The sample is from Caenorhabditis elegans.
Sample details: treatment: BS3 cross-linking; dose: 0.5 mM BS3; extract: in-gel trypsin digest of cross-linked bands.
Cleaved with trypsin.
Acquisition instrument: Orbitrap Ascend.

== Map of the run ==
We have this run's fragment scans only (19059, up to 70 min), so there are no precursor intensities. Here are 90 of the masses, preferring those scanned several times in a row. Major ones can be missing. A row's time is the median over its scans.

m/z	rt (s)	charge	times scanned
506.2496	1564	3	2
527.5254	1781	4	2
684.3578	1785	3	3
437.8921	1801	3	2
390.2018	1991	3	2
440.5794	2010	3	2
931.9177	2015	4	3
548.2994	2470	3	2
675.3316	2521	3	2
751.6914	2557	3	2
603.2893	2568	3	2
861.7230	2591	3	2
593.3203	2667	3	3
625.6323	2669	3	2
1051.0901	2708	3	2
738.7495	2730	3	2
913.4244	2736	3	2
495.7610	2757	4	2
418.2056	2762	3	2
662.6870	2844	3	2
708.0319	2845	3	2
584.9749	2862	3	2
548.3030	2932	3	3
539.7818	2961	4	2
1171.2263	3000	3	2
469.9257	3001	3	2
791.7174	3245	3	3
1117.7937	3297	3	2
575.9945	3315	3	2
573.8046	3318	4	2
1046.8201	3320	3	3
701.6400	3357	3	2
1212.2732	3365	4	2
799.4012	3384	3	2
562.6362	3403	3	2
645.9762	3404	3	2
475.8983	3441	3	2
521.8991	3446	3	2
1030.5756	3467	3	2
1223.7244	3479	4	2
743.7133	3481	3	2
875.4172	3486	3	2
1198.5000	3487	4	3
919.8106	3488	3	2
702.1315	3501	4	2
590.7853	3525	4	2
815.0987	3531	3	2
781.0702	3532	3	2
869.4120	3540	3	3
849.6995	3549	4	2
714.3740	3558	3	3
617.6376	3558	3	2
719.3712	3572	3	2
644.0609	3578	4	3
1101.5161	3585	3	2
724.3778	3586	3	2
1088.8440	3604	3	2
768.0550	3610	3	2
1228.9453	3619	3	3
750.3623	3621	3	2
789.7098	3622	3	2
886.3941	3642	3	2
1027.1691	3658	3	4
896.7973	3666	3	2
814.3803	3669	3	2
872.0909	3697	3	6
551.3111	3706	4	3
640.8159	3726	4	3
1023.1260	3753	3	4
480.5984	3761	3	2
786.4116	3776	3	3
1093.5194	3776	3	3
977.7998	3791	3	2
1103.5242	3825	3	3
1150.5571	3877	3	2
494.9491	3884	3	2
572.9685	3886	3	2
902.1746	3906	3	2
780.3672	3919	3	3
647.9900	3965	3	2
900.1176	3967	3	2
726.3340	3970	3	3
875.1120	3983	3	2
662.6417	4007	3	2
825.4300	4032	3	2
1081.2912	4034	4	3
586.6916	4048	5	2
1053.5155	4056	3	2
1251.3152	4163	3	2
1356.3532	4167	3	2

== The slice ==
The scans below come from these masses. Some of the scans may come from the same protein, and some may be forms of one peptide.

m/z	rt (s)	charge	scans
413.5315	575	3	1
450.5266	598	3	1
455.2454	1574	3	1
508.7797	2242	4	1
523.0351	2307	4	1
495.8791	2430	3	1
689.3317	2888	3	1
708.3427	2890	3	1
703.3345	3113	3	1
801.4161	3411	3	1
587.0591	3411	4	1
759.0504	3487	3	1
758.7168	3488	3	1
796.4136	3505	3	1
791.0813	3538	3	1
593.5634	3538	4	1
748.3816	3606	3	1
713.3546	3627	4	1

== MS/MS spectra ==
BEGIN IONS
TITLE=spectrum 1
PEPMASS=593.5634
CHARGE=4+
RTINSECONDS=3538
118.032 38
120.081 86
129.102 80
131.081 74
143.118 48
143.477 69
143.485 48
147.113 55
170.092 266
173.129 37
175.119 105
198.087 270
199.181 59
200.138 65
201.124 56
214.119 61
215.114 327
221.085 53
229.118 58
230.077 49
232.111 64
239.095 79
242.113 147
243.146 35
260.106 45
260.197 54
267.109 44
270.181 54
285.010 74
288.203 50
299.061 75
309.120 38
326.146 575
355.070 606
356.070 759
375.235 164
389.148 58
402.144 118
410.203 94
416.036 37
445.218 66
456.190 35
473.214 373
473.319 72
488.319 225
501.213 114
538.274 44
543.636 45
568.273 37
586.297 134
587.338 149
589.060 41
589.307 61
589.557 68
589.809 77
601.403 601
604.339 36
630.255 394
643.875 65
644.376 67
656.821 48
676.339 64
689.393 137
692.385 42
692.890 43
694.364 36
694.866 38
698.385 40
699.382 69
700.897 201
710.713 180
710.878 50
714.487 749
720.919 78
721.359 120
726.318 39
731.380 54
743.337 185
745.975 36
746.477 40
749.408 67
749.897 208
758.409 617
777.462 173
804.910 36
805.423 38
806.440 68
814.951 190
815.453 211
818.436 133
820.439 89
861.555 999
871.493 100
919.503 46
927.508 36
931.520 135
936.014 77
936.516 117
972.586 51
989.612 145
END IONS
Annotation: 147.113 is y1 +K, 473.319 is y4 +GLR, 689.393 is y6 +SE, 818.436 is y7 +E, 931.520 is y8 +I, 587.338 is y10 2+ +NK, 643.875 is y11 2+ +I, 700.897 is y12 2+ +N, 758.409 is y13 2+ +D, 814.951 is y14 2+ +I, 543.636 is y14 3+, 871.493 is y15 2+ +L, 936.014 is y16 2+ +E, 710.713 is y18 3+ +C[Carbamidomethyl]V, 242.113 is b2 +[Delta:H(2)C(2)]-SQ, 402.144 is b3 +C[Carbamidomethyl], 501.213 is b4 +V, 630.255 is b5 +E, 743.337 is b6 +L, 129.102 is y1-H2O, 200.138 is y3-NH3 2+, 692.385 is y12-NH3 2+, 749.408 is y13-H2O 2+, 749.897 is y13-NH3 2+, 806.440 is y14-NH3 2+, 927.508 is y16-NH3 2+, 726.318 is b6-NH3, 214.119 is a2, 473.214 is a4, 589.060 is precursor-H2O 4+, 589.307 is precursor-NH3 4+, 389.148 is internal C[Carbamidomethyl]VE, 589.557 is precursor-NH3 4+ isotope, 589.809 is precursor-NH3 4+ 2nd isotope, 644.376 is y11 2+ isotope, 692.890 is y12-NH3 2+ isotope, 815.453 is y14 2+ isotope, 936.516 is y16 2+ isotope
Candidate: [Delta:H(2)C(2)]-SQC[Carbamidomethyl]VELIDNINKIESEGLRK (favoured)

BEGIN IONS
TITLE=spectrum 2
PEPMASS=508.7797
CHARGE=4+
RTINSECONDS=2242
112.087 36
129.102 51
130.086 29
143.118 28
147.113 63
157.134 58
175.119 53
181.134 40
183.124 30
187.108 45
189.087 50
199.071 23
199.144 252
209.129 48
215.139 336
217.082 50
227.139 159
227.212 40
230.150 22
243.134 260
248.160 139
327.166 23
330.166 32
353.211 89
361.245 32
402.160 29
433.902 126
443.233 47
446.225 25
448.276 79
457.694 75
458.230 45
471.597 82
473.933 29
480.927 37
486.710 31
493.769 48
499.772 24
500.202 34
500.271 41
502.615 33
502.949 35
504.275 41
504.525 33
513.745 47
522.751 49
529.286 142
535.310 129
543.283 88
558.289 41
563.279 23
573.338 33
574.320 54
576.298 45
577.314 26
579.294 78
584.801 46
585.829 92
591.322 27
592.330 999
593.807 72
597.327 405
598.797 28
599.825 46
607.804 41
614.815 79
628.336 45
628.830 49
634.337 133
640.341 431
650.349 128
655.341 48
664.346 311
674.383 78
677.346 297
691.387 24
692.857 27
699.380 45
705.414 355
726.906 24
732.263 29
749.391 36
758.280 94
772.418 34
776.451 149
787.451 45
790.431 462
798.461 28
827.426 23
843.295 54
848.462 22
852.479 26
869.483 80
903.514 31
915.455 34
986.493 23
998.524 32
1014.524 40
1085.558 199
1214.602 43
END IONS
Annotation: 147.113 is y1 +K, 248.160 is y2 +T, 361.245 is y3 +I, 448.276 is y4 +S, 535.310 is y5 +S, 592.330 is y6 +G, 705.414 is y7 +I, 353.211 is y7 2+, 776.451 is y8 +A, 787.451 is y15 2+, 597.327 is y17 3+ +SE, 640.341 is y18 3+ +E, 243.134 is b2 +IE, 330.166 is b3 +S, 579.294 is b10 2+, 628.830 is b11 2+ +V, 664.346 is b12 2+ +A, 443.233 is b12 3+, 480.927 is b13 3+ +I, 129.102 is y1-H2O, 130.086 is y1-NH3, 230.150 is y2-H2O, 574.320 is y6-H2O, 655.341 is b12-H2O 2+, 827.426 is b16-H2O 2+, 215.139 is a2, 504.275 is precursor-H2O 4+, 504.525 is precursor-NH3 4+, 189.087 is internal ES-CO, 199.071 is internal ES-H2O, 217.082 is internal ES, 112.087 is imm R-NH3
Candidate: IESEGLRKEDVAIGSSITK (secure)

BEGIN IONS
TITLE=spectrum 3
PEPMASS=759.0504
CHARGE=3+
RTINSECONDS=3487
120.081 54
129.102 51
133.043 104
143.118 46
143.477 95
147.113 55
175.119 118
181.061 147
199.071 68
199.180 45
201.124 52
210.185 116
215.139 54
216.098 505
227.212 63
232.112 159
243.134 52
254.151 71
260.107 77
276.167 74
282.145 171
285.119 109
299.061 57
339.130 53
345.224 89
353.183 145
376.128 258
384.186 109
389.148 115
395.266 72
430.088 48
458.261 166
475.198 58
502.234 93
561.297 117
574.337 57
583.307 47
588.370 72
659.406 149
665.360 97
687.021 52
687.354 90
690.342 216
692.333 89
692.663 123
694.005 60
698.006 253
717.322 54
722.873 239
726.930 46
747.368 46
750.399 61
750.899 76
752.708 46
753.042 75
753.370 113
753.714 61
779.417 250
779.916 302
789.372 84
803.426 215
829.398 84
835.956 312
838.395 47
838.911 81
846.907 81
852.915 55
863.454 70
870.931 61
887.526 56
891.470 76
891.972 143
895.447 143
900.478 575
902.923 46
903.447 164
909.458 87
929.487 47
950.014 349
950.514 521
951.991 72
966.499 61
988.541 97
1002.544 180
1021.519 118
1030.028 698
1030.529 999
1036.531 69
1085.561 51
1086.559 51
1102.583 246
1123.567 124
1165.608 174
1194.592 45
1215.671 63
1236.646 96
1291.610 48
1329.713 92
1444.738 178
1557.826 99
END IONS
Annotation: 175.119 is y1 +R, 345.224 is y3 +GL, 561.297 is y5 +SE, 690.342 is y6 +E, 803.426 is y7 +I, 1030.529 is y17 2+, 216.098 is b2 +SQ, 376.128 is b3 +C[Carbamidomethyl], 475.198 is b4 +V, 717.322 is b6 +EL, 1085.561 is y9-H2O, 891.972 is y15-H2O 2+, 1021.519 is y17-H2O 2+, 199.071 is b2-NH3, 753.042 is precursor-H2O 3+, 753.370 is precursor-NH3 3+, 389.148 is internal C[Carbamidomethyl]VE, 502.234 is internal C[Carbamidomethyl]VEL, 133.043 is imm C(cam), 1086.559 is y9-H2O isotope
Candidate: SQC[Carbamidomethyl]VELIDNINK[Carboxymethyl]IESEGLR (uncertain)

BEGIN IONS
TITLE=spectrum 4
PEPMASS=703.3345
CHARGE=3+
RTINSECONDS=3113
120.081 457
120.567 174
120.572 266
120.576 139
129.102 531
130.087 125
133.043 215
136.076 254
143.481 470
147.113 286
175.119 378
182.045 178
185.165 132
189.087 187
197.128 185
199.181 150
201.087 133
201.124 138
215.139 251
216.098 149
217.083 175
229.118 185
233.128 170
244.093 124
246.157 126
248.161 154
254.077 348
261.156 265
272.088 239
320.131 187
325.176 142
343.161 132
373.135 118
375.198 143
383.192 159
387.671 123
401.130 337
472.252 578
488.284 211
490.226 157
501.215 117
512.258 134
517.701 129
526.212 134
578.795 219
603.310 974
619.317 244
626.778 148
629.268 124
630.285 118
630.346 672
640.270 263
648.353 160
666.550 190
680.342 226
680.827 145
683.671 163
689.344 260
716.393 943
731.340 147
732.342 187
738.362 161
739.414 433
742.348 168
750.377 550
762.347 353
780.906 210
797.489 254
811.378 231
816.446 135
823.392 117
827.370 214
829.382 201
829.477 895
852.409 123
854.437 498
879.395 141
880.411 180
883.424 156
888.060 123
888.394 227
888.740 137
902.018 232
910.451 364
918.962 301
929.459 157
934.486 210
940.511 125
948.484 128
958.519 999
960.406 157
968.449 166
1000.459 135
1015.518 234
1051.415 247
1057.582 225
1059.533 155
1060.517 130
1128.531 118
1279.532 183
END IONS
Annotation: 147.113 is y1 +K, 261.156 is y2 +N, 488.284 is y4 +NI, 603.310 is y5 +D, 716.393 is y6 +I, 829.477 is y7 +L, 958.519 is y8 +E, 1057.582 is y9 +V, 780.906 is y13 2+, 854.437 is y14 2+ +F, 918.962 is y15 2+ +E, 272.088 is b2 +[Acetyl]-ND, 401.130 is b3 +E, 1051.415 is b8, 526.212 is b8 2+, 1279.532 is b10 +VE, 640.270 is b10 2+, 129.102 is y1-H2O, 130.087 is y1-NH3, 940.511 is y8-H2O, 910.451 is y15-NH3 2+, 254.077 is b2-H2O, 517.701 is b8-NH3 2+, 244.093 is a2, 373.135 is a3, 343.161 is internal IDN, 120.081 is imm F, 133.043 is imm C(cam)
Candidate: [Acetyl]-NDEFKSQC[Carbamidomethyl]VELIDNINK (favoured)

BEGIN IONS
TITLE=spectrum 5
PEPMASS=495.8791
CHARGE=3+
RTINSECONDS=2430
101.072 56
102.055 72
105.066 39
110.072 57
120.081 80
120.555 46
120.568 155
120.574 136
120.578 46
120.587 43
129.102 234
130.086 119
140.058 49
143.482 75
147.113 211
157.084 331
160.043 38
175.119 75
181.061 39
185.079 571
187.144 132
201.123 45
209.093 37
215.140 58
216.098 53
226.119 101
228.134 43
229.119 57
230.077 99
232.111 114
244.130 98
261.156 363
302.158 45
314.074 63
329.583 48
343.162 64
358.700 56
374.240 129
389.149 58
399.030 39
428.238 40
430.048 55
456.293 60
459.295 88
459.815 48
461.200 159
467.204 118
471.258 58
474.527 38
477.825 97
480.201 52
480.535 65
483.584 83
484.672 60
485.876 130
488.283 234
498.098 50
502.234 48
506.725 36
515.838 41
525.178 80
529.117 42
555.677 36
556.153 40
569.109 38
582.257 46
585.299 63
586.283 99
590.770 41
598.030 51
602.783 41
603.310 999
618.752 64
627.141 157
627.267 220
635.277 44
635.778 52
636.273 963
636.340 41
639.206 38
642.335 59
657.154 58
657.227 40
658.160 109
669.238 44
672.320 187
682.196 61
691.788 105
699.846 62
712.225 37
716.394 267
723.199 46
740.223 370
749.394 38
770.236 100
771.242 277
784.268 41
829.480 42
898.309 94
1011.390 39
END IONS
Annotation: 147.113 is y1 +K, 261.156 is y2 +N, 374.240 is y3 +I, 488.283 is y4 +N, 603.310 is y5 +D, 302.158 is y5 2+, 716.394 is y6 +I, 358.700 is y6 2+, 829.480 is y7 +L, 216.098 is b2 +SQ, 657.154 is b5 +C[Carbamidomethyl]VE[Cation:Fe], 770.236 is b6 +L, 129.102 is y1-H2O, 130.086 is y1-NH3, 244.130 is y2-NH3, 471.258 is y4-NH3, 585.299 is y5-H2O, 586.283 is y5-NH3, 343.162 is internal IDN, 101.072 is imm Q
Candidate: SQC[Carbamidomethyl]VELIDNINK with an iron(III) ion in place of three protons (+52.911 Da); the site is not settled (probable)

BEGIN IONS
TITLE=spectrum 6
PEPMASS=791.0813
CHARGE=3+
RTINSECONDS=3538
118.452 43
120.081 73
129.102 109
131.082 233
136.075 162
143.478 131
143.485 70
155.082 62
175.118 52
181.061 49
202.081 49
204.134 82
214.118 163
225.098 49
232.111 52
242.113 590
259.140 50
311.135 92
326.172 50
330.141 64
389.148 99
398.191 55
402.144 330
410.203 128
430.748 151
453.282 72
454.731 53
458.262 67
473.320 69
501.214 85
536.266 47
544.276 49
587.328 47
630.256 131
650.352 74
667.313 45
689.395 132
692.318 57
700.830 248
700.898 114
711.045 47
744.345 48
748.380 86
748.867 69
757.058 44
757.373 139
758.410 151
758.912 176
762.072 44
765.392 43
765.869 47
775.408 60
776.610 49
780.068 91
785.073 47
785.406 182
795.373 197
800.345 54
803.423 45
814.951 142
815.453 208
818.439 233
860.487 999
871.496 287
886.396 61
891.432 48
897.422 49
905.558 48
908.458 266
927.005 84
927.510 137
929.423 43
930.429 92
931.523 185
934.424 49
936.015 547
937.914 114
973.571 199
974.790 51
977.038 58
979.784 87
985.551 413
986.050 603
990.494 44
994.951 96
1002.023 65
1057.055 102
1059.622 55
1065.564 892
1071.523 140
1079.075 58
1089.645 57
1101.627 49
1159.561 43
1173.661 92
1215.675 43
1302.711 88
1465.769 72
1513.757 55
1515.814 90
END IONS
Annotation: 473.320 is y4, 689.395 is y6 +SE, 818.439 is y7 +E, 931.523 is y8 +I, 1059.622 is y9 +K, 1173.661 is y10 +N, 587.328 is y10 2+, 700.898 is y12 2+ +NI, 1515.814 is y13 +D, 758.410 is y13 2+, 814.951 is y14 2+ +I, 871.496 is y15 2+ +L, 936.015 is y16 2+ +E, 985.551 is y17 2+ +V, 1065.564 is y18 2+ +C[Carbamidomethyl], 242.113 is b2 +[Delta:H(2)C(2)]-SQ, 402.144 is b3 +C[Carbamidomethyl], 501.214 is b4 +V, 630.256 is b5 +E, 129.102 is y1-H2O, 927.005 is y16-H2O 2+, 927.510 is y16-NH3 2+, 977.038 is y17-NH3 2+, 1057.055 is y18-NH3 2+, 214.118 is a2, 785.073 is precursor-H2O 3+, 785.406 is precursor-NH3 3+, 389.148 is internal C[Carbamidomethyl]VE, 458.262 is internal KIES, 758.912 is y13 2+ isotope, 815.453 is y14 2+ isotope, 986.050 is y17 2+ isotope
Candidate: [Delta:H(2)C(2)]-SQC[Carbamidomethyl]VELIDNINKIESEGLRK (favoured)

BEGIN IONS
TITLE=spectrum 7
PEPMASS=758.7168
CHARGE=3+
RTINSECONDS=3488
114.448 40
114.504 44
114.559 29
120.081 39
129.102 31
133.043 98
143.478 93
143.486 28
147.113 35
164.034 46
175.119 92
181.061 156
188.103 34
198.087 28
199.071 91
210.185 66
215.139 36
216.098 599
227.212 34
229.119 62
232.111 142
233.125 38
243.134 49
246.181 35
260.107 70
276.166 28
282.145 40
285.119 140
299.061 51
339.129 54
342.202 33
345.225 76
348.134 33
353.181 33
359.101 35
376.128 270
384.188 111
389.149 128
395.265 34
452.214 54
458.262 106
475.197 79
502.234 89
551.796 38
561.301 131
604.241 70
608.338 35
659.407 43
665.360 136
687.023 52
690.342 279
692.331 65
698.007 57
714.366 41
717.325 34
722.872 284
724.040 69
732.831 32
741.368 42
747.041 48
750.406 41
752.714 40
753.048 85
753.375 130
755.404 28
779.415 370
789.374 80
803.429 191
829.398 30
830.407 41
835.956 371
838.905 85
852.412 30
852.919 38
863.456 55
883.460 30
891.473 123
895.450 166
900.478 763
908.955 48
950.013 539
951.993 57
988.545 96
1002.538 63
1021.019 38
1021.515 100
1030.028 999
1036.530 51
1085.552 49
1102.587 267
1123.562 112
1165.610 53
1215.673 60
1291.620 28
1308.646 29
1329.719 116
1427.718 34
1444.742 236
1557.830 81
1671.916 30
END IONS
Annotation: 175.119 is y1 +R, 345.225 is y3 +GL, 561.301 is y5 +SE, 690.342 is y6 +E, 803.429 is y7 +I, 988.545 is y8 +K[Carbamidomethyl], 1102.587 is y9 +N, 551.796 is y9 2+, 1215.673 is y10 +I, 608.338 is y10 2+, 1329.719 is y11 +N, 665.360 is y11 2+, 1444.742 is y12 +D, 722.872 is y12 2+, 1557.830 is y13 +I, 779.415 is y13 2+, 835.956 is y14 2+ +L, 900.478 is y15 2+ +E, 950.013 is y16 2+ +V, 1030.028 is y17 2+ +C[Carbamidomethyl], 687.023 is y17 3+, 216.098 is b2 +SQ, 376.128 is b3 +C[Carbamidomethyl], 475.197 is b4 +V, 604.241 is b5 +E, 717.325 is b6 +L, 830.407 is b7 +I, 1085.552 is y9-NH3, 1427.718 is y12-NH3, 714.366 is y12-NH3 2+, 891.473 is y15-H2O 2+, 1021.019 is y17-H2O 2+, 1021.515 is y17-NH3 2+, 198.087 is b2-H2O, 199.071 is b2-NH3, 359.101 is b3-NH3, 188.103 is a2, 348.134 is a3, 752.714 is precursor-H2O 3+, 753.048 is precursor-NH3 3+, 215.139 is internal EL-CO, 229.119 is internal VE, 232.111 is internal C[Carbamidomethyl]V-CO, 243.134 is internal EL, 260.107 is internal C[Carbamidomethyl]V, 342.202 is internal VEL, 389.149 is internal C[Carbamidomethyl]VE, 502.234 is internal C[Carbamidomethyl]VEL, 133.043 is imm C(cam)
Candidate: SQC[Carbamidomethyl]VELIDNINK[Carbamidomethyl]IESEGLR (probable)

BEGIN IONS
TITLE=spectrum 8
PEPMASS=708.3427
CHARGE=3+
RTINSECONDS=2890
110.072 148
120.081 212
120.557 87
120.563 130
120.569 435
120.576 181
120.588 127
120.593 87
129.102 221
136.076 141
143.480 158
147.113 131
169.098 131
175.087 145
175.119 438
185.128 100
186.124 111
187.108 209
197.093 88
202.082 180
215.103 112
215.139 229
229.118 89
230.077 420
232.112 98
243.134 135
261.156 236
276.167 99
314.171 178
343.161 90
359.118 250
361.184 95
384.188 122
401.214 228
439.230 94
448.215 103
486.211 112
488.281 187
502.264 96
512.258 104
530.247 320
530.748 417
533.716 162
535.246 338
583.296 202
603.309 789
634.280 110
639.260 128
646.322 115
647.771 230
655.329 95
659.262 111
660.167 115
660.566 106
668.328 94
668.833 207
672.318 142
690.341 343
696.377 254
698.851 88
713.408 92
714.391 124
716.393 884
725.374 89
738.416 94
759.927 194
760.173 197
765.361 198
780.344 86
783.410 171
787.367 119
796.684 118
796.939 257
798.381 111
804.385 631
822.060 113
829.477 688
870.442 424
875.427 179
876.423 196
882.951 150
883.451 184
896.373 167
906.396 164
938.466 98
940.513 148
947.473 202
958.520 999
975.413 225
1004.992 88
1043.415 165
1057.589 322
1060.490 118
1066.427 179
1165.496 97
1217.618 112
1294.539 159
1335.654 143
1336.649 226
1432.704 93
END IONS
Relative to scan 5, the neutral mass is about 637.39 Da heavier. Recurring here: that scan's y1, y2, y4, y5, y6 and y7. Shifted by that mass: scan 5's b5 to 1294.539 (b10 here).
Annotation: 147.113 is y1 +K, 261.156 is y2 +N, 488.281 is y4 +NI, 603.309 is y5 +D, 716.393 is y6 +I, 829.477 is y7 +L, 958.520 is y8 +E, 1057.589 is y9 +V, 1217.618 is y10 +C[Carbamidomethyl], 1432.704 is y12 +SQ, 882.951 is y14 2+ +FK[Carbamidomethyl], 947.473 is y15 2+ +E, 1004.992 is y16 2+ +D, 230.077 is b2 +ND, 359.118 is b3 +E, 906.396 is b7, 1066.427 is b8 +C[Carbamidomethyl], 533.716 is b8 2+, 1165.496 is b9 +V, 1294.539 is b10 +E, 647.771 is b10 2+, 129.102 is y1-H2O, 940.513 is y8-H2O, 938.466 is y15-H2O 2+, 639.260 is b10-NH3 2+, 202.082 is a2, 343.161 is internal IDN, 401.214 is internal K[Carbamidomethyl]SQ, 120.081 is imm F, 883.451 is y14 2+ isotope
Candidate: NDEFK[Carbamidomethyl]SQC[Carbamidomethyl]VELIDNINK (favoured)

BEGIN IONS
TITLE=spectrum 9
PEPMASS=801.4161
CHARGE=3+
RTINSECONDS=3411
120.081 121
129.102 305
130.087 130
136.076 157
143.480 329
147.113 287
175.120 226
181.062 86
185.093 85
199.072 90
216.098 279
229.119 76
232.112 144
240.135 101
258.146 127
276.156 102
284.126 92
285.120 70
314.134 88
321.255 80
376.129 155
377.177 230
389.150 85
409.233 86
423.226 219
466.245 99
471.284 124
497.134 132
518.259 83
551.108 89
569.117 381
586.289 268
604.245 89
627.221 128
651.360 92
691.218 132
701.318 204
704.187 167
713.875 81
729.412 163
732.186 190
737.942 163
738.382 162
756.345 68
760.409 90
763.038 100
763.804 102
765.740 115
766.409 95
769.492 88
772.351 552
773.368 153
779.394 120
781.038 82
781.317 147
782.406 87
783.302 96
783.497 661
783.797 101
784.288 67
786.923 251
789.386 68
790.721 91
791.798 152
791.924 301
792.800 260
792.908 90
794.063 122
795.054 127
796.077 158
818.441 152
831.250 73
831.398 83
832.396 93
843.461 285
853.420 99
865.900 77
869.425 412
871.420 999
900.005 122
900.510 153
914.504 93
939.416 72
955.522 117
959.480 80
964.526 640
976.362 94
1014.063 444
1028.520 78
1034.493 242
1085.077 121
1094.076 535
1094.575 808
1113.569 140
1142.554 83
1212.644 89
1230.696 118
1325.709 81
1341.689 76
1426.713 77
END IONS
Relative to scan 7, the neutral mass is about 128.10 Da heavier. Shared peaks include that scan's b2, b3 and b5. Moved by the same mass, divided by the ion's charge: that scan's y6 to 818.441 (y7 here), y9 to 1230.696 (y10 here), y11 2+ to 729.412 (y12 2+ here), y12 2+ to 786.923 (y13 2+ here), y13 2+ to 843.461 (y14 2+ here).
Annotation: 147.113 is y1 +K, 818.441 is y7, 1230.696 is y10 +NK[Carbamidomethyl]I, 729.412 is y12 2+ +NI, 786.923 is y13 2+ +D, 843.461 is y14 2+ +I, 900.005 is y15 2+ +L, 964.526 is y16 2+ +E, 1014.063 is y17 2+ +V, 1094.076 is y18 2+ +C[Carbamidomethyl], 216.098 is b2 +SQ, 376.129 is b3 +C[Carbamidomethyl], 604.245 is b5 +VE, 792.908 is b13 2+, 129.102 is y1-H2O, 130.087 is y1-NH3, 914.504 is y8-NH3, 955.522 is y16-H2O 2+, 1085.077 is y18-H2O 2+, 199.072 is b2-NH3, 389.150 is internal C[Carbamidomethyl]VE, 900.510 is y15 2+ isotope, 1094.575 is y18 2+ isotope
Candidate: SQC[Carbamidomethyl]VELIDNINK[Carbamidomethyl]IESEGLRK (favoured)

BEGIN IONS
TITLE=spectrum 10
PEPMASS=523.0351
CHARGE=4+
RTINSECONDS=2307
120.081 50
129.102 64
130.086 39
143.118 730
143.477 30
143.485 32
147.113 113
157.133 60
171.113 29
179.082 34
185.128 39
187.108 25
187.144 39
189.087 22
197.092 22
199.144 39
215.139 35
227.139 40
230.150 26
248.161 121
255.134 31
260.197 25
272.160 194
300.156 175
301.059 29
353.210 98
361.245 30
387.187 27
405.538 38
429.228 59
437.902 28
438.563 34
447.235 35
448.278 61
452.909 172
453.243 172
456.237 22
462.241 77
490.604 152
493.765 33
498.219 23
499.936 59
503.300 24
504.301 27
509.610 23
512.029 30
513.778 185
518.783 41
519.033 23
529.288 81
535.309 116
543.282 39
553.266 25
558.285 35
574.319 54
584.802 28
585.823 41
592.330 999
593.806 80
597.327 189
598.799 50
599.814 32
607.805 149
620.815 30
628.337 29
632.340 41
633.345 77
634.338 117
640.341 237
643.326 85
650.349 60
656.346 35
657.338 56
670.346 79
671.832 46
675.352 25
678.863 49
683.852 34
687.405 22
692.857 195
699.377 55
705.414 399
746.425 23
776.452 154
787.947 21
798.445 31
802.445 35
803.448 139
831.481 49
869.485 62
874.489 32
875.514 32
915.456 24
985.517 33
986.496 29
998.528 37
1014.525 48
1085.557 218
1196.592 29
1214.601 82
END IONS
Relative to scan 2, the neutral mass is about 57.02 Da heavier. The peaks in common include that scan's y4, y5, y6, y7, y7 2+, y8, y17 3+ and y18 3+. Moved by the same mass, divided by the ion's charge: that scan's b2 to 300.156, b3 to 387.187, b10 2+ to 607.805, b11 2+ to 657.338, b12 2+ to 692.857.
Annotation: 147.113 is y1 +K, 248.161 is y2 +T, 361.245 is y3 +I, 448.278 is y4 +S, 535.309 is y5 +S, 592.330 is y6 +G, 705.414 is y7 +I, 353.210 is y7 2+, 776.452 is y8 +A, 875.514 is y9 +V, 597.327 is y17 3+, 640.341 is y18 3+ +E, 171.113 is b1 +[Carbamidomethyl]-I, 300.156 is b2 +E, 387.187 is b3 +S, 1214.601 is b10, 607.805 is b10 2+, 405.538 is b10 3+, 657.338 is b11 2+ +V, 438.563 is b11 3+, 692.857 is b12 2+ +A, 462.241 is b12 3+, 499.936 is b13 3+ +I, 129.102 is y1-H2O, 130.086 is y1-NH3, 230.150 is y2-H2O, 574.319 is y6-H2O, 687.405 is y7-H2O, 498.219 is b4-H2O, 1196.592 is b10-H2O, 598.799 is b10-H2O 2+, 683.852 is b12-H2O 2+, 143.118 is a1, 272.160 is a2, 157.133 is internal AI-CO, 185.128 is internal AI, 187.144 is internal IT-CO, 215.139 is internal IT
Candidate: [Carbamidomethyl]-IESEGLRKEDVAIGSSITK (favoured); else IE[Carbamidomethyl]SEGLRKEDVAIGSSITK (outside chance)
Localization is not certain.

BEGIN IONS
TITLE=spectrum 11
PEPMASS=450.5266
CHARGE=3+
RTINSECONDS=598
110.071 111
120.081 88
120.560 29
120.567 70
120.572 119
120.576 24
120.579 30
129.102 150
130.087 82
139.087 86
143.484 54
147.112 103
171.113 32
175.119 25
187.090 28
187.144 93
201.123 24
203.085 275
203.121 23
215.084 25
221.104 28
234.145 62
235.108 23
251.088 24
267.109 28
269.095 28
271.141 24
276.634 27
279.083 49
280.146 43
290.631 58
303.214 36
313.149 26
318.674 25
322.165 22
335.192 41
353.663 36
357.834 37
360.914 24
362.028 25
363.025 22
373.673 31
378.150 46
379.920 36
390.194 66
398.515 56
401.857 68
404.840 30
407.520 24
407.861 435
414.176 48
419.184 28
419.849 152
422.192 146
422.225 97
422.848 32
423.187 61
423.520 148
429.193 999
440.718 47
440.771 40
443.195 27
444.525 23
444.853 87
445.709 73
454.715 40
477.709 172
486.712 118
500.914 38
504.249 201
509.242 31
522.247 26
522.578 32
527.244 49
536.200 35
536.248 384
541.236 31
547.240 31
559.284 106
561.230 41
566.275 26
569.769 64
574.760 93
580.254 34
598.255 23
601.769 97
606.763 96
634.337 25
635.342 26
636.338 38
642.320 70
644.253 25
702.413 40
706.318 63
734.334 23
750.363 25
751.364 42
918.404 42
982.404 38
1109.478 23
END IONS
Annotation: 147.112 is y1 +K, 234.145 is y2 +S, 335.192 is y3 +T, 422.225 is y4 +S, 559.284 is y5 +H, 280.146 is y5 2+, 706.318 is y6 +M[Oxidation], 353.663 is y6 2+, 422.192 is y7 2+ +H, 486.712 is y8 2+ +E, 536.248 is y9 2+ +V, 357.834 is y9 3+, 601.769 is y10 2+ +M, 279.083 is b2 +M[Oxidation]M, 378.150 is b3 +V, 644.253 is b5 +EH, 129.102 is y1-H2O, 130.087 is y1-NH3, 271.141 is y5-H2O 2+, 642.320 is y6-CH4SO, 390.194 is y7-CH4SO 2+, 454.715 is y8-CH4SO 2+, 477.709 is y8-H2O 2+, 504.249 is y9-CH4SO 2+, 527.244 is y9-H2O 2+, 569.769 is y10-CH4SO 2+, 215.084 is b2-CH4SO, 443.195 is b4-CH4SO, 580.254 is b5-CH4SO, 251.088 is a2, 429.193 is precursor-CH4SO 3+, 444.525 is precursor-H2O 3+, 444.853 is precursor-NH3 3+, 110.071 is imm H
Candidate: M[Oxidation]MVEHM[Oxidation]HSTSK (probable); else MM[Oxidation]VEHM[Oxidation]HSTSK (outside chance)
Localization is not certain.

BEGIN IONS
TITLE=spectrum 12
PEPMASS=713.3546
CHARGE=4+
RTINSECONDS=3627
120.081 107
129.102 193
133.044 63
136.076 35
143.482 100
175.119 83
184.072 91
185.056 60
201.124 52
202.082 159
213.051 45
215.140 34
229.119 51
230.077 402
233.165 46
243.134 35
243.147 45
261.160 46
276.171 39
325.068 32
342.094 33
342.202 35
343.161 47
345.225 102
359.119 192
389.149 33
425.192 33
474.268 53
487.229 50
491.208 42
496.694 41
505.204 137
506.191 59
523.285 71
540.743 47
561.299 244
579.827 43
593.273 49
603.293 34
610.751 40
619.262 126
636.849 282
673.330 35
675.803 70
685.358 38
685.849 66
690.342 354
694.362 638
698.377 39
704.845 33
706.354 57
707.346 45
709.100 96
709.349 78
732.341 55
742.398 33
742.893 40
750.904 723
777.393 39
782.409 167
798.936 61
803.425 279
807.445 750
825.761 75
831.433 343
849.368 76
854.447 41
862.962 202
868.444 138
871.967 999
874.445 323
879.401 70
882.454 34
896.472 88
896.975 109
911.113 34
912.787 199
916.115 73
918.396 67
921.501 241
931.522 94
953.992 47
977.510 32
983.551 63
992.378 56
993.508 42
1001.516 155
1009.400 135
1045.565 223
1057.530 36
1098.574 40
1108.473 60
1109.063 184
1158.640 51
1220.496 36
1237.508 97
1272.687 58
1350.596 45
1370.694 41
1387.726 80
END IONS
Relative to scan 7, this peptide measures about 576.26 Da heavier. The peaks in common include scan 7's y1, y3, y5, y6 and y7.
Annotation: 175.119 is y1 +R, 345.225 is y3 +GL, 474.268 is y4 +E, 561.299 is y5 +S, 690.342 is y6 +E, 803.425 is y7 +I, 931.522 is y8 +K, 1045.565 is y9 +N, 523.285 is y9 2+, 1158.640 is y10 +I, 579.827 is y10 2+, 1272.687 is y11 +N, 636.849 is y11 2+, 1387.726 is y12 +D, 694.362 is y12 2+, 750.904 is y13 2+ +I, 807.445 is y14 2+ +L, 871.967 is y15 2+ +E, 921.501 is y16 2+ +V, 1001.516 is y17 2+ +C[Carbamidomethyl], 1109.063 is y19 2+ +SQ, 782.409 is y20 3+ +K, 831.433 is y21 3+ +F, 874.445 is y22 3+ +E, 912.787 is y23 3+ +D, 230.077 is b2 +ND, 359.119 is b3 +E, 506.191 is b4 +F, 849.368 is b7 +KSQ, 425.192 is b7 2+, 1009.400 is b8 +C[Carbamidomethyl], 505.204 is b8 2+, 1108.473 is b9 +V, 1237.508 is b10 +E, 619.262 is b10 2+, 1350.596 is b11 +L, 675.803 is b11 2+, 732.341 is b12 2+ +I, 1370.694 is y12-NH3, 685.358 is y12-H2O 2+, 685.849 is y12-NH3 2+, 798.936 is y14-NH3 2+, 862.962 is y15-H2O 2+, 213.051 is b2-NH3, 342.094 is b3-NH3, 992.378 is b8-NH3, 496.694 is b8-NH3 2+, 1220.496 is b10-NH3, 610.751 is b10-NH3 2+, 202.082 is a2, 709.100 is precursor-NH3 4+, 201.124 is internal VE-CO, 215.140 is internal EL-CO, 229.119 is internal VE, 243.134 is internal EL, 243.147 is internal NK, 276.171 is internal FK, 342.202 is internal VEL, 343.161 is internal IDN, 389.149 is internal C[Carbamidomethyl]VE, 120.081 is imm F, 133.044 is imm C(cam), 709.349 is precursor-NH3 4+ isotope
Candidate: NDEFKSQC[Carbamidomethyl]VELIDNINKIESEGLR (secure)

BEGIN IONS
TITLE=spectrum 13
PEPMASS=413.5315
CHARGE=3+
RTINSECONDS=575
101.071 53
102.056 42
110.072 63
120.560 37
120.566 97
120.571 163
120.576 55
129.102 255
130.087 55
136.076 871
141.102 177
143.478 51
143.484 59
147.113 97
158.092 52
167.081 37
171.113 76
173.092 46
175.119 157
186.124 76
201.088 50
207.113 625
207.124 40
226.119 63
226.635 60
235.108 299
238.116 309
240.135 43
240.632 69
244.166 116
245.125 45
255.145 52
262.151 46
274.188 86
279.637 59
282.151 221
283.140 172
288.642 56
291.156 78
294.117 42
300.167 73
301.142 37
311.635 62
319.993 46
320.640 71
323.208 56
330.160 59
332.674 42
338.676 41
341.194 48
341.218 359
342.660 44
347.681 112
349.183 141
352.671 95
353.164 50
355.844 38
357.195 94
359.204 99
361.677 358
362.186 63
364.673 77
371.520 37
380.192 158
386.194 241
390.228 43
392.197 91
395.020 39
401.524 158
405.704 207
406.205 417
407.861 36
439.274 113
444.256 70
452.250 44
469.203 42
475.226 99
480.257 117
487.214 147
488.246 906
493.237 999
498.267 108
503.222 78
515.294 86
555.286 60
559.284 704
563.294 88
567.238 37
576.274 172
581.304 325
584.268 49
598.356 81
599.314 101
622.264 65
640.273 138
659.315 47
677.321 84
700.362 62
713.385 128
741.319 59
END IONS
Annotation: 175.119 is y1 +R, 262.151 is y2 +S, 349.183 is y3 +S, 406.205 is y4 +G, 493.237 is y5 +S, 640.273 is y6 +M[Oxidation], 320.640 is y6 2+, 741.319 is y7 +T, 186.124 is b1 +[Carbamidomethyl]-K, 300.167 is b2 +N, 498.267 is b4 +PT, 599.314 is b5 +T, 158.092 is y1-NH3, 245.125 is y2-NH3, 475.226 is y5-H2O, 238.116 is y5-H2O 2+, 576.274 is y6-CH4SO, 622.264 is y6-H2O, 288.642 is y6-CH4SO 2+, 311.635 is y6-H2O 2+, 677.321 is y7-CH4SO, 283.140 is b2-NH3, 380.192 is b3-NH3, 480.257 is b4-H2O, 240.632 is b4-H2O 2+, 581.304 is b5-H2O, 291.156 is b5-H2O 2+, 364.673 is b6-H2O 2+, 392.197 is precursor-CH4SO 3+, 407.861 is precursor-NH3 3+
Candidate: [Carbamidomethyl]-KNPTTM[Oxidation]SGSSR (uncertain); else K[Carbamidomethyl]NPTTM[Oxidation]SGSSR (uncertain)
Localization is not certain.

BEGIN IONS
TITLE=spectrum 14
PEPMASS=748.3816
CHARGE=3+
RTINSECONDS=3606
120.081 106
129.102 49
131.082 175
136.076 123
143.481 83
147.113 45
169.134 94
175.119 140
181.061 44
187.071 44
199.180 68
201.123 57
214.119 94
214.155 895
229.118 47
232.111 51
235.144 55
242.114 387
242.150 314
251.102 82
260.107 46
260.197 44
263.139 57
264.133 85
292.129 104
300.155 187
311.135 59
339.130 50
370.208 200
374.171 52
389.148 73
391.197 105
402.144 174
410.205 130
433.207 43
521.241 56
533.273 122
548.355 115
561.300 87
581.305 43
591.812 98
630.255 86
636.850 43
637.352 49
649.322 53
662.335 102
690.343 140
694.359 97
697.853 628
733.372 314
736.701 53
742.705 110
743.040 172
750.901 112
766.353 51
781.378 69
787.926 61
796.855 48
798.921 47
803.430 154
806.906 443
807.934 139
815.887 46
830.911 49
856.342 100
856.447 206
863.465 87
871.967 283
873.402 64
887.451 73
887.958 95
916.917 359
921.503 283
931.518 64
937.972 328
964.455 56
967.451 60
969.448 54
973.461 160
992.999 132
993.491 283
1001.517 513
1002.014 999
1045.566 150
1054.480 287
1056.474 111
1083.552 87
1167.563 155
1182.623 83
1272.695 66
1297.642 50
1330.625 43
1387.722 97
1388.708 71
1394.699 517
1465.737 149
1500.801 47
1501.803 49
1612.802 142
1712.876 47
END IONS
Compared with scan 7, this peptide measures about 31.01 Da lighter. The peaks in common include scan 7's y1, y5, y6 and y7.
Annotation: 175.119 is y1 +R, 561.300 is y5, 690.343 is y6 +E, 803.430 is y7 +I, 931.518 is y8 +K, 1045.566 is y9 +N, 1272.695 is y11 +NI, 636.850 is y11 2+, 1387.722 is y12 +D, 694.359 is y12 2+, 1500.801 is y13 +I, 750.901 is y13 2+, 871.967 is y15 2+ +EL, 921.503 is y16 2+ +V, 1001.517 is y17 2+ +C[Carbamidomethyl], 242.114 is b2 +[Delta:H(2)C(2)]-SQ, 402.144 is b3 +C[Carbamidomethyl], 630.255 is b5 +VE, 992.999 is y17-NH3 2+, 214.119 is a2, 742.705 is precursor-NH3 3+, 300.155 is internal EGL, 389.148 is internal C[Carbamidomethyl]VE, 637.352 is y11 2+ isotope, 743.040 is precursor-NH3 3+ isotope, 1002.014 is y17 2+ isotope, 1501.803 is y13 isotope
Candidate: [Delta:H(2)C(2)]-SQC[Carbamidomethyl]VELIDNINKIESEGLR (favoured)

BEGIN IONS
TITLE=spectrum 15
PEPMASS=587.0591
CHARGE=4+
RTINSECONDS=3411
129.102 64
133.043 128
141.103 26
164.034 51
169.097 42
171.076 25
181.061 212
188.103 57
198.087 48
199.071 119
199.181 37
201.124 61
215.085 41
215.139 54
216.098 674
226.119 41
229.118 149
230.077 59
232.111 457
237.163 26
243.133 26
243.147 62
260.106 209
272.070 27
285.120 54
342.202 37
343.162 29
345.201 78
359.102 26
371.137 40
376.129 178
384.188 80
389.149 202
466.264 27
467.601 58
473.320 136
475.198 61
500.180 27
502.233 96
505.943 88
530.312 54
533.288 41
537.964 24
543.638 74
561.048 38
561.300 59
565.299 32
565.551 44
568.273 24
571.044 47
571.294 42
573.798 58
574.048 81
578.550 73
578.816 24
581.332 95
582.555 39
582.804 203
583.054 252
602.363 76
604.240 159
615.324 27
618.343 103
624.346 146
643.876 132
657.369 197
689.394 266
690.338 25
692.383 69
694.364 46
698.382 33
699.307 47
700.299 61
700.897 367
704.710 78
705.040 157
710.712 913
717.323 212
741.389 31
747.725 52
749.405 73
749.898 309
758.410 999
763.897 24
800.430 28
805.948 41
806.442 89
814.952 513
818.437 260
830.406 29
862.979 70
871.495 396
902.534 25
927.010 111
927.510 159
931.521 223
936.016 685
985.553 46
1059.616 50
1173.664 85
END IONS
Compared with scan 7, this peptide measures about 71.08 Da heavier. The peaks in common include scan 7's b2, b3, b4, b5, b6 and b7. Shifted by that mass, divided by the ion's charge: that scan's y8 to 1059.616 (y9 here), y9 to 1173.664 (y10 here), y10 2+ to 643.876 (y11 2+ here), y11 2+ to 700.897 (y12 2+ here), y12 2+ to 758.410 (y13 2+ here).
Annotation: 473.320 is y4, 237.163 is y4 2+, 602.363 is y5 +E, 689.394 is y6 +S, 345.201 is y6 2+, 818.437 is y7 +E, 931.521 is y8 +I, 466.264 is y8 2+, 1059.616 is y9 +K, 530.312 is y9 2+, 1173.664 is y10 +N, 643.876 is y11 2+ +I, 700.897 is y12 2+ +N, 467.601 is y12 3+, 758.410 is y13 2+ +D, 505.943 is y13 3+, 814.952 is y14 2+ +I, 543.638 is y14 3+, 871.495 is y15 2+ +L, 581.332 is y15 3+, 936.016 is y16 2+ +E, 624.346 is y16 3+, 985.553 is y17 2+ +V, 657.369 is y17 3+, 710.712 is y18 3+ +C[Carbamidomethyl], 533.288 is y18 4+, 565.299 is y19 4+ +Q, 216.098 is b2 +SQ, 376.129 is b3 +C[Carbamidomethyl], 475.198 is b4 +V, 604.240 is b5 +E, 717.323 is b6 +L, 830.406 is b7 +I, 129.102 is y1-H2O, 800.430 is y7-H2O, 578.816 is y10-NH3 2+, 692.383 is y12-NH3 2+, 749.405 is y13-H2O 2+, 749.898 is y13-NH3 2+, 805.948 is y14-H2O 2+, 806.442 is y14-NH3 2+, 862.979 is y15-NH3 2+, 927.010 is y16-H2O 2+, 927.510 is y16-NH3 2+, 198.087 is b2-H2O, 199.071 is b2-NH3, 359.102 is b3-NH3, 699.307 is b6-H2O, 700.299 is b6-NH3, 188.103 is a2, 582.555 is precursor-H2O 4+, 582.804 is precursor-NH3 4+, 201.124 is internal VE-CO, 215.139 is internal EL-CO, 229.118 is internal VE, 230.077 is internal DN, 232.111 is internal C[Carbamidomethyl]V-CO, 243.133 is internal EL, 243.147 is internal NK, 260.106 is internal C[Carbamidomethyl]V, 342.202 is internal VEL, 343.162 is internal IDN, 371.137 is internal C[Carbamidomethyl]VE-H2O, 389.149 is internal C[Carbamidomethyl]VE, 502.233 is internal C[Carbamidomethyl]VEL, 133.043 is imm C(cam), 565.551 is y19 4+ isotope, 583.054 is precursor-NH3 4+ isotope
Candidate: SQC[Carbamidomethyl]VELIDNINKIESEGLRK (secure)

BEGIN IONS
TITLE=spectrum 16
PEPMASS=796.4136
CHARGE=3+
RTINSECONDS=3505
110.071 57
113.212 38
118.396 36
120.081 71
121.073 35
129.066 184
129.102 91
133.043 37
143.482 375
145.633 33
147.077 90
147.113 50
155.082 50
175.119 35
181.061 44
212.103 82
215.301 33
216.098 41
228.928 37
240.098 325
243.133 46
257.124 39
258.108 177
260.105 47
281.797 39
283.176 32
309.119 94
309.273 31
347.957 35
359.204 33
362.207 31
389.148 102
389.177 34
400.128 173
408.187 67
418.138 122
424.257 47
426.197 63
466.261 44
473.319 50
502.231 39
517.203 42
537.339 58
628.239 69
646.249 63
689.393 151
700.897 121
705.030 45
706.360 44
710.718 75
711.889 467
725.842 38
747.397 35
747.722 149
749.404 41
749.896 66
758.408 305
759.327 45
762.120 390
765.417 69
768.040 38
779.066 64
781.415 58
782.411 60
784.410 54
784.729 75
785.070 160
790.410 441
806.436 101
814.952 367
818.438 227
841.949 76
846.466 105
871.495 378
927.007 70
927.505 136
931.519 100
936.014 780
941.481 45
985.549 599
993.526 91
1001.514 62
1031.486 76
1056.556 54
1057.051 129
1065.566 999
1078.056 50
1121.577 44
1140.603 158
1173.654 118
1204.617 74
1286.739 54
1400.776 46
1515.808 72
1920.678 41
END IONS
Relative to scan 15, this peptide measures about 42.01 Da heavier. Shared peaks include that scan's y8 2+, y10, y12 2+, y13 2+, y14 2+, y15 2+, y16 2+ and y17 2+. Shifted by that mass: that scan's b2 to 258.108, b3 to 418.138, b4 to 517.203, b5 to 646.249, b6 to 759.327.
Annotation: 147.113 is y1 +K, 473.319 is y4 +GLR, 689.393 is y6 +SE, 818.438 is y7 +E, 931.519 is y8 +I, 466.261 is y8 2+, 1173.654 is y10 +NK, 1286.739 is y11 +I, 1400.776 is y12 +N, 700.897 is y12 2+, 1515.808 is y13 +D, 758.408 is y13 2+, 814.952 is y14 2+ +I, 871.495 is y15 2+ +L, 936.014 is y16 2+ +E, 985.549 is y17 2+ +V, 1065.566 is y18 2+ +C[Carbamidomethyl], 258.108 is b2 +[Acetyl]-SQ, 418.138 is b3 +C[Carbamidomethyl], 517.203 is b4 +V, 646.249 is b5 +E, 759.327 is b6 +L, 129.102 is y1-H2O, 749.404 is y13-H2O 2+, 749.896 is y13-NH3 2+, 806.436 is y14-NH3 2+, 927.007 is y16-H2O 2+, 927.505 is y16-NH3 2+, 1056.556 is y18-H2O 2+, 1057.051 is y18-NH3 2+, 240.098 is b2-H2O, 400.128 is b3-H2O, 628.239 is b5-H2O, 790.410 is precursor-H2O 3+, 243.133 is internal EL, 260.105 is internal C[Carbamidomethyl]V, 389.148 is internal C[Carbamidomethyl]VE, 502.231 is internal C[Carbamidomethyl]VEL, 133.043 is imm C(cam)
Candidate: [Acetyl]-SQC[Carbamidomethyl]VELIDNINKIESEGLRK (favoured)

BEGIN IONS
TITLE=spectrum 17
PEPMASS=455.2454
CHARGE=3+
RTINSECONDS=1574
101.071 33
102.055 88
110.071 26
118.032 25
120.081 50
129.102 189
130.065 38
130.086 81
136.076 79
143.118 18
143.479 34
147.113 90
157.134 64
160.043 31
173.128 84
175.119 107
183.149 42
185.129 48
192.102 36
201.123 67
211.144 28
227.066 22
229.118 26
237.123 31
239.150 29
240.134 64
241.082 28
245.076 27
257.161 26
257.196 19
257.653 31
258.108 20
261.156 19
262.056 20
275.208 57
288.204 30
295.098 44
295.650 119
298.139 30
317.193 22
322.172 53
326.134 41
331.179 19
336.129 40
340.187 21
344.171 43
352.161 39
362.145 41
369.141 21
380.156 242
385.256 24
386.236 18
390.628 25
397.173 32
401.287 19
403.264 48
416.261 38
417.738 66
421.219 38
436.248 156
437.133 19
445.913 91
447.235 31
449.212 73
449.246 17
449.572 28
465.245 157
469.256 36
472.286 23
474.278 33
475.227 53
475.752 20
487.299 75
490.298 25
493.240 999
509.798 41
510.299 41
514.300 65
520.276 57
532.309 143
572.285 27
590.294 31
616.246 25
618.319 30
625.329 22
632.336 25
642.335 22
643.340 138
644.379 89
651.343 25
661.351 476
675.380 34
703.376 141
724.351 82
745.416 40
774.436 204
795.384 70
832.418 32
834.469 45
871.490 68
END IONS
Annotation: 147.113 is y1 +K, 261.156 is y2 +N, 490.298 is y4 +TK, 834.469 is y8, 417.738 is y8 2+, 474.278 is y9 2+ +I, 509.798 is y10 2+ +A, 245.076 is b2 +ED, 129.102 is y1-H2O, 130.086 is y1-NH3, 472.286 is y4-H2O, 227.066 is b2-H2O, 326.134 is b3-H2O, 397.173 is b4-H2O, 102.055 is a1, 510.299 is y10 2+ isotope
Candidate: EDVAIGSSITKNK isolated at M+2 (probable)

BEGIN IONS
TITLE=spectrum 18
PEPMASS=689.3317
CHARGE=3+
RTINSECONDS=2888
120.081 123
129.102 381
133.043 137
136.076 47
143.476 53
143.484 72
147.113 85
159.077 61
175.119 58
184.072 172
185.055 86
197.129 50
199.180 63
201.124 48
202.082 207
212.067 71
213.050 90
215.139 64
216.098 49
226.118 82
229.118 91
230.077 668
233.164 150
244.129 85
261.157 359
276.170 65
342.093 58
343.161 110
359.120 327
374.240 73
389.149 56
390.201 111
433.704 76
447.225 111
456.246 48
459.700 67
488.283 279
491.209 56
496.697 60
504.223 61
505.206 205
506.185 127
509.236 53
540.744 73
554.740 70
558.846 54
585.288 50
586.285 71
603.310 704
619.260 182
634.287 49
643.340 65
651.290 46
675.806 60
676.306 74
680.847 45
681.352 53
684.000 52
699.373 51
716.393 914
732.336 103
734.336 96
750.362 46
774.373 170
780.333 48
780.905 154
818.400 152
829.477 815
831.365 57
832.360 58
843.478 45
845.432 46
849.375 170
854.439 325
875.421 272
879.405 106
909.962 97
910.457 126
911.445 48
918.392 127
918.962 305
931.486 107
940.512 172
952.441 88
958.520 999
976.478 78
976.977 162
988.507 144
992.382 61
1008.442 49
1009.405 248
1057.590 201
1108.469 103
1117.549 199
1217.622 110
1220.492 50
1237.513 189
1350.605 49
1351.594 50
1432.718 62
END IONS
Against scan 12, this peptide measures about 784.42 Da lighter. The peaks in common include that scan's b7, b8, b8 2+, b9, b10, b10 2+, b11 and b11 2+. Moved by the same mass: scan 12's y9 to 261.157 (y2 here), y11 to 488.283 (y4 here), y12 to 603.310 (y5 here).
Annotation: 147.113 is y1 +K, 261.157 is y2 +N, 374.240 is y3 +I, 488.283 is y4 +N, 603.310 is y5 +D, 716.393 is y6 +I, 829.477 is y7 +L, 958.520 is y8 +E, 1057.590 is y9 +V, 1217.622 is y10 +C[Carbamidomethyl], 1432.718 is y12 +SQ, 780.905 is y13 2+ +K, 854.439 is y14 2+ +F, 918.962 is y15 2+ +E, 976.478 is y16 2+ +D, 230.077 is b2 +ND, 359.120 is b3 +E, 506.185 is b4 +F, 634.287 is b5 +K, 849.375 is b7 +SQ, 1009.405 is b8 +C[Carbamidomethyl], 505.206 is b8 2+, 1108.469 is b9 +V, 554.740 is b9 2+, 1237.513 is b10 +E, 619.260 is b10 2+, 1350.605 is b11 +L, 675.806 is b11 2+, 129.102 is y1-H2O, 244.129 is y2-NH3, 586.285 is y5-NH3, 699.373 is y6-NH3, 940.512 is y8-H2O, 845.432 is y14-H2O 2+, 909.962 is y15-H2O 2+, 910.457 is y15-NH3 2+, 212.067 is b2-H2O, 213.050 is b2-NH3, 342.093 is b3-NH3, 831.365 is b7-H2O, 992.382 is b8-NH3, 496.697 is b8-NH3 2+, 1220.492 is b10-NH3, 202.082 is a2, 201.124 is internal VE-CO, 216.098 is internal SQ, 229.118 is internal VE, 276.170 is internal FK, 343.161 is internal IDN, 389.149 is internal C[Carbamidomethyl]VE, 456.246 is internal LIDN, 504.223 is internal KSQC[Carbamidomethyl], 120.081 is imm F, 133.043 is imm C(cam), 676.306 is b11 2+ isotope, 976.977 is y16 2+ isotope
Candidate: NDEFKSQC[Carbamidomethyl]VELIDNINK (secure)

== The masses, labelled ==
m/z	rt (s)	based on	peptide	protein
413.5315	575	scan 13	[Carbamidomethyl]-KNPTTM[Oxidation]SGSSR (site uncertain)	dpy-28
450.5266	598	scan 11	M[Oxidation]MVEHM[Oxidation]HSTSK (site uncertain)	dpy-28
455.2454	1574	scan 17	EDVAIGSSITKNK isolated at M+2	dpy-28
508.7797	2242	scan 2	IESEGLRKEDVAIGSSITK	dpy-28
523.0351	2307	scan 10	[Carbamidomethyl]-IESEGLRKEDVAIGSSITK (site uncertain)	dpy-28
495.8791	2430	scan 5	SQC[Carbamidomethyl]VELIDNINK plus an iron(III) ion in place of three protons (+52.911 Da), site not determined	dpy-28
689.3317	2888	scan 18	NDEFKSQC[Carbamidomethyl]VELIDNINK	dpy-28
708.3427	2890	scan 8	NDEFK[Carbamidomethyl]SQC[Carbamidomethyl]VELIDNINK (uncertain)	dpy-28, if the peptide is right
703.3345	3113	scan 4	[Acetyl]-NDEFKSQC[Carbamidomethyl]VELIDNINK (uncertain)	dpy-28, if the peptide is right
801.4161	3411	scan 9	SQC[Carbamidomethyl]VELIDNINK[Carbamidomethyl]IESEGLRK (uncertain)	dpy-28, if the peptide is right
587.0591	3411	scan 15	SQC[Carbamidomethyl]VELIDNINKIESEGLRK	dpy-28
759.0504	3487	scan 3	SQC[Carbamidomethyl]VELIDNINK[Carboxymethyl]IESEGLR (only a guess)	dpy-28, if the peptide is right
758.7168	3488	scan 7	SQC[Carbamidomethyl]VELIDNINK[Carbamidomethyl]IESEGLR	dpy-28
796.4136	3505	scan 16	[Acetyl]-SQC[Carbamidomethyl]VELIDNINKIESEGLRK (uncertain)	dpy-28, if the peptide is right
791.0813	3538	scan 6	[Delta:H(2)C(2)]-SQC[Carbamidomethyl]VELIDNINKIESEGLRK (uncertain)	dpy-28, if the peptide is right
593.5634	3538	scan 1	[Delta:H(2)C(2)]-SQC[Carbamidomethyl]VELIDNINKIESEGLRK (uncertain)	dpy-28, if the peptide is right
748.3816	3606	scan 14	[Delta:H(2)C(2)]-SQC[Carbamidomethyl]VELIDNINKIESEGLR (uncertain)	dpy-28, if the peptide is right
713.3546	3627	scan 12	NDEFKSQC[Carbamidomethyl]VELIDNINKIESEGLR	dpy-28

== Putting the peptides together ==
- Scans 2, 5, 7, 10, 11, 12, 13, 15, 17 and 18: 9 peptides of Condensin complex subunit 1 (dpy-28, Q9U2M1). These scans cover residues 1377-1425 and 1430-1440 of its 1499 residues. Scans 1, 3, 4, 6, 8, 9, 14 and 16 may belong here too.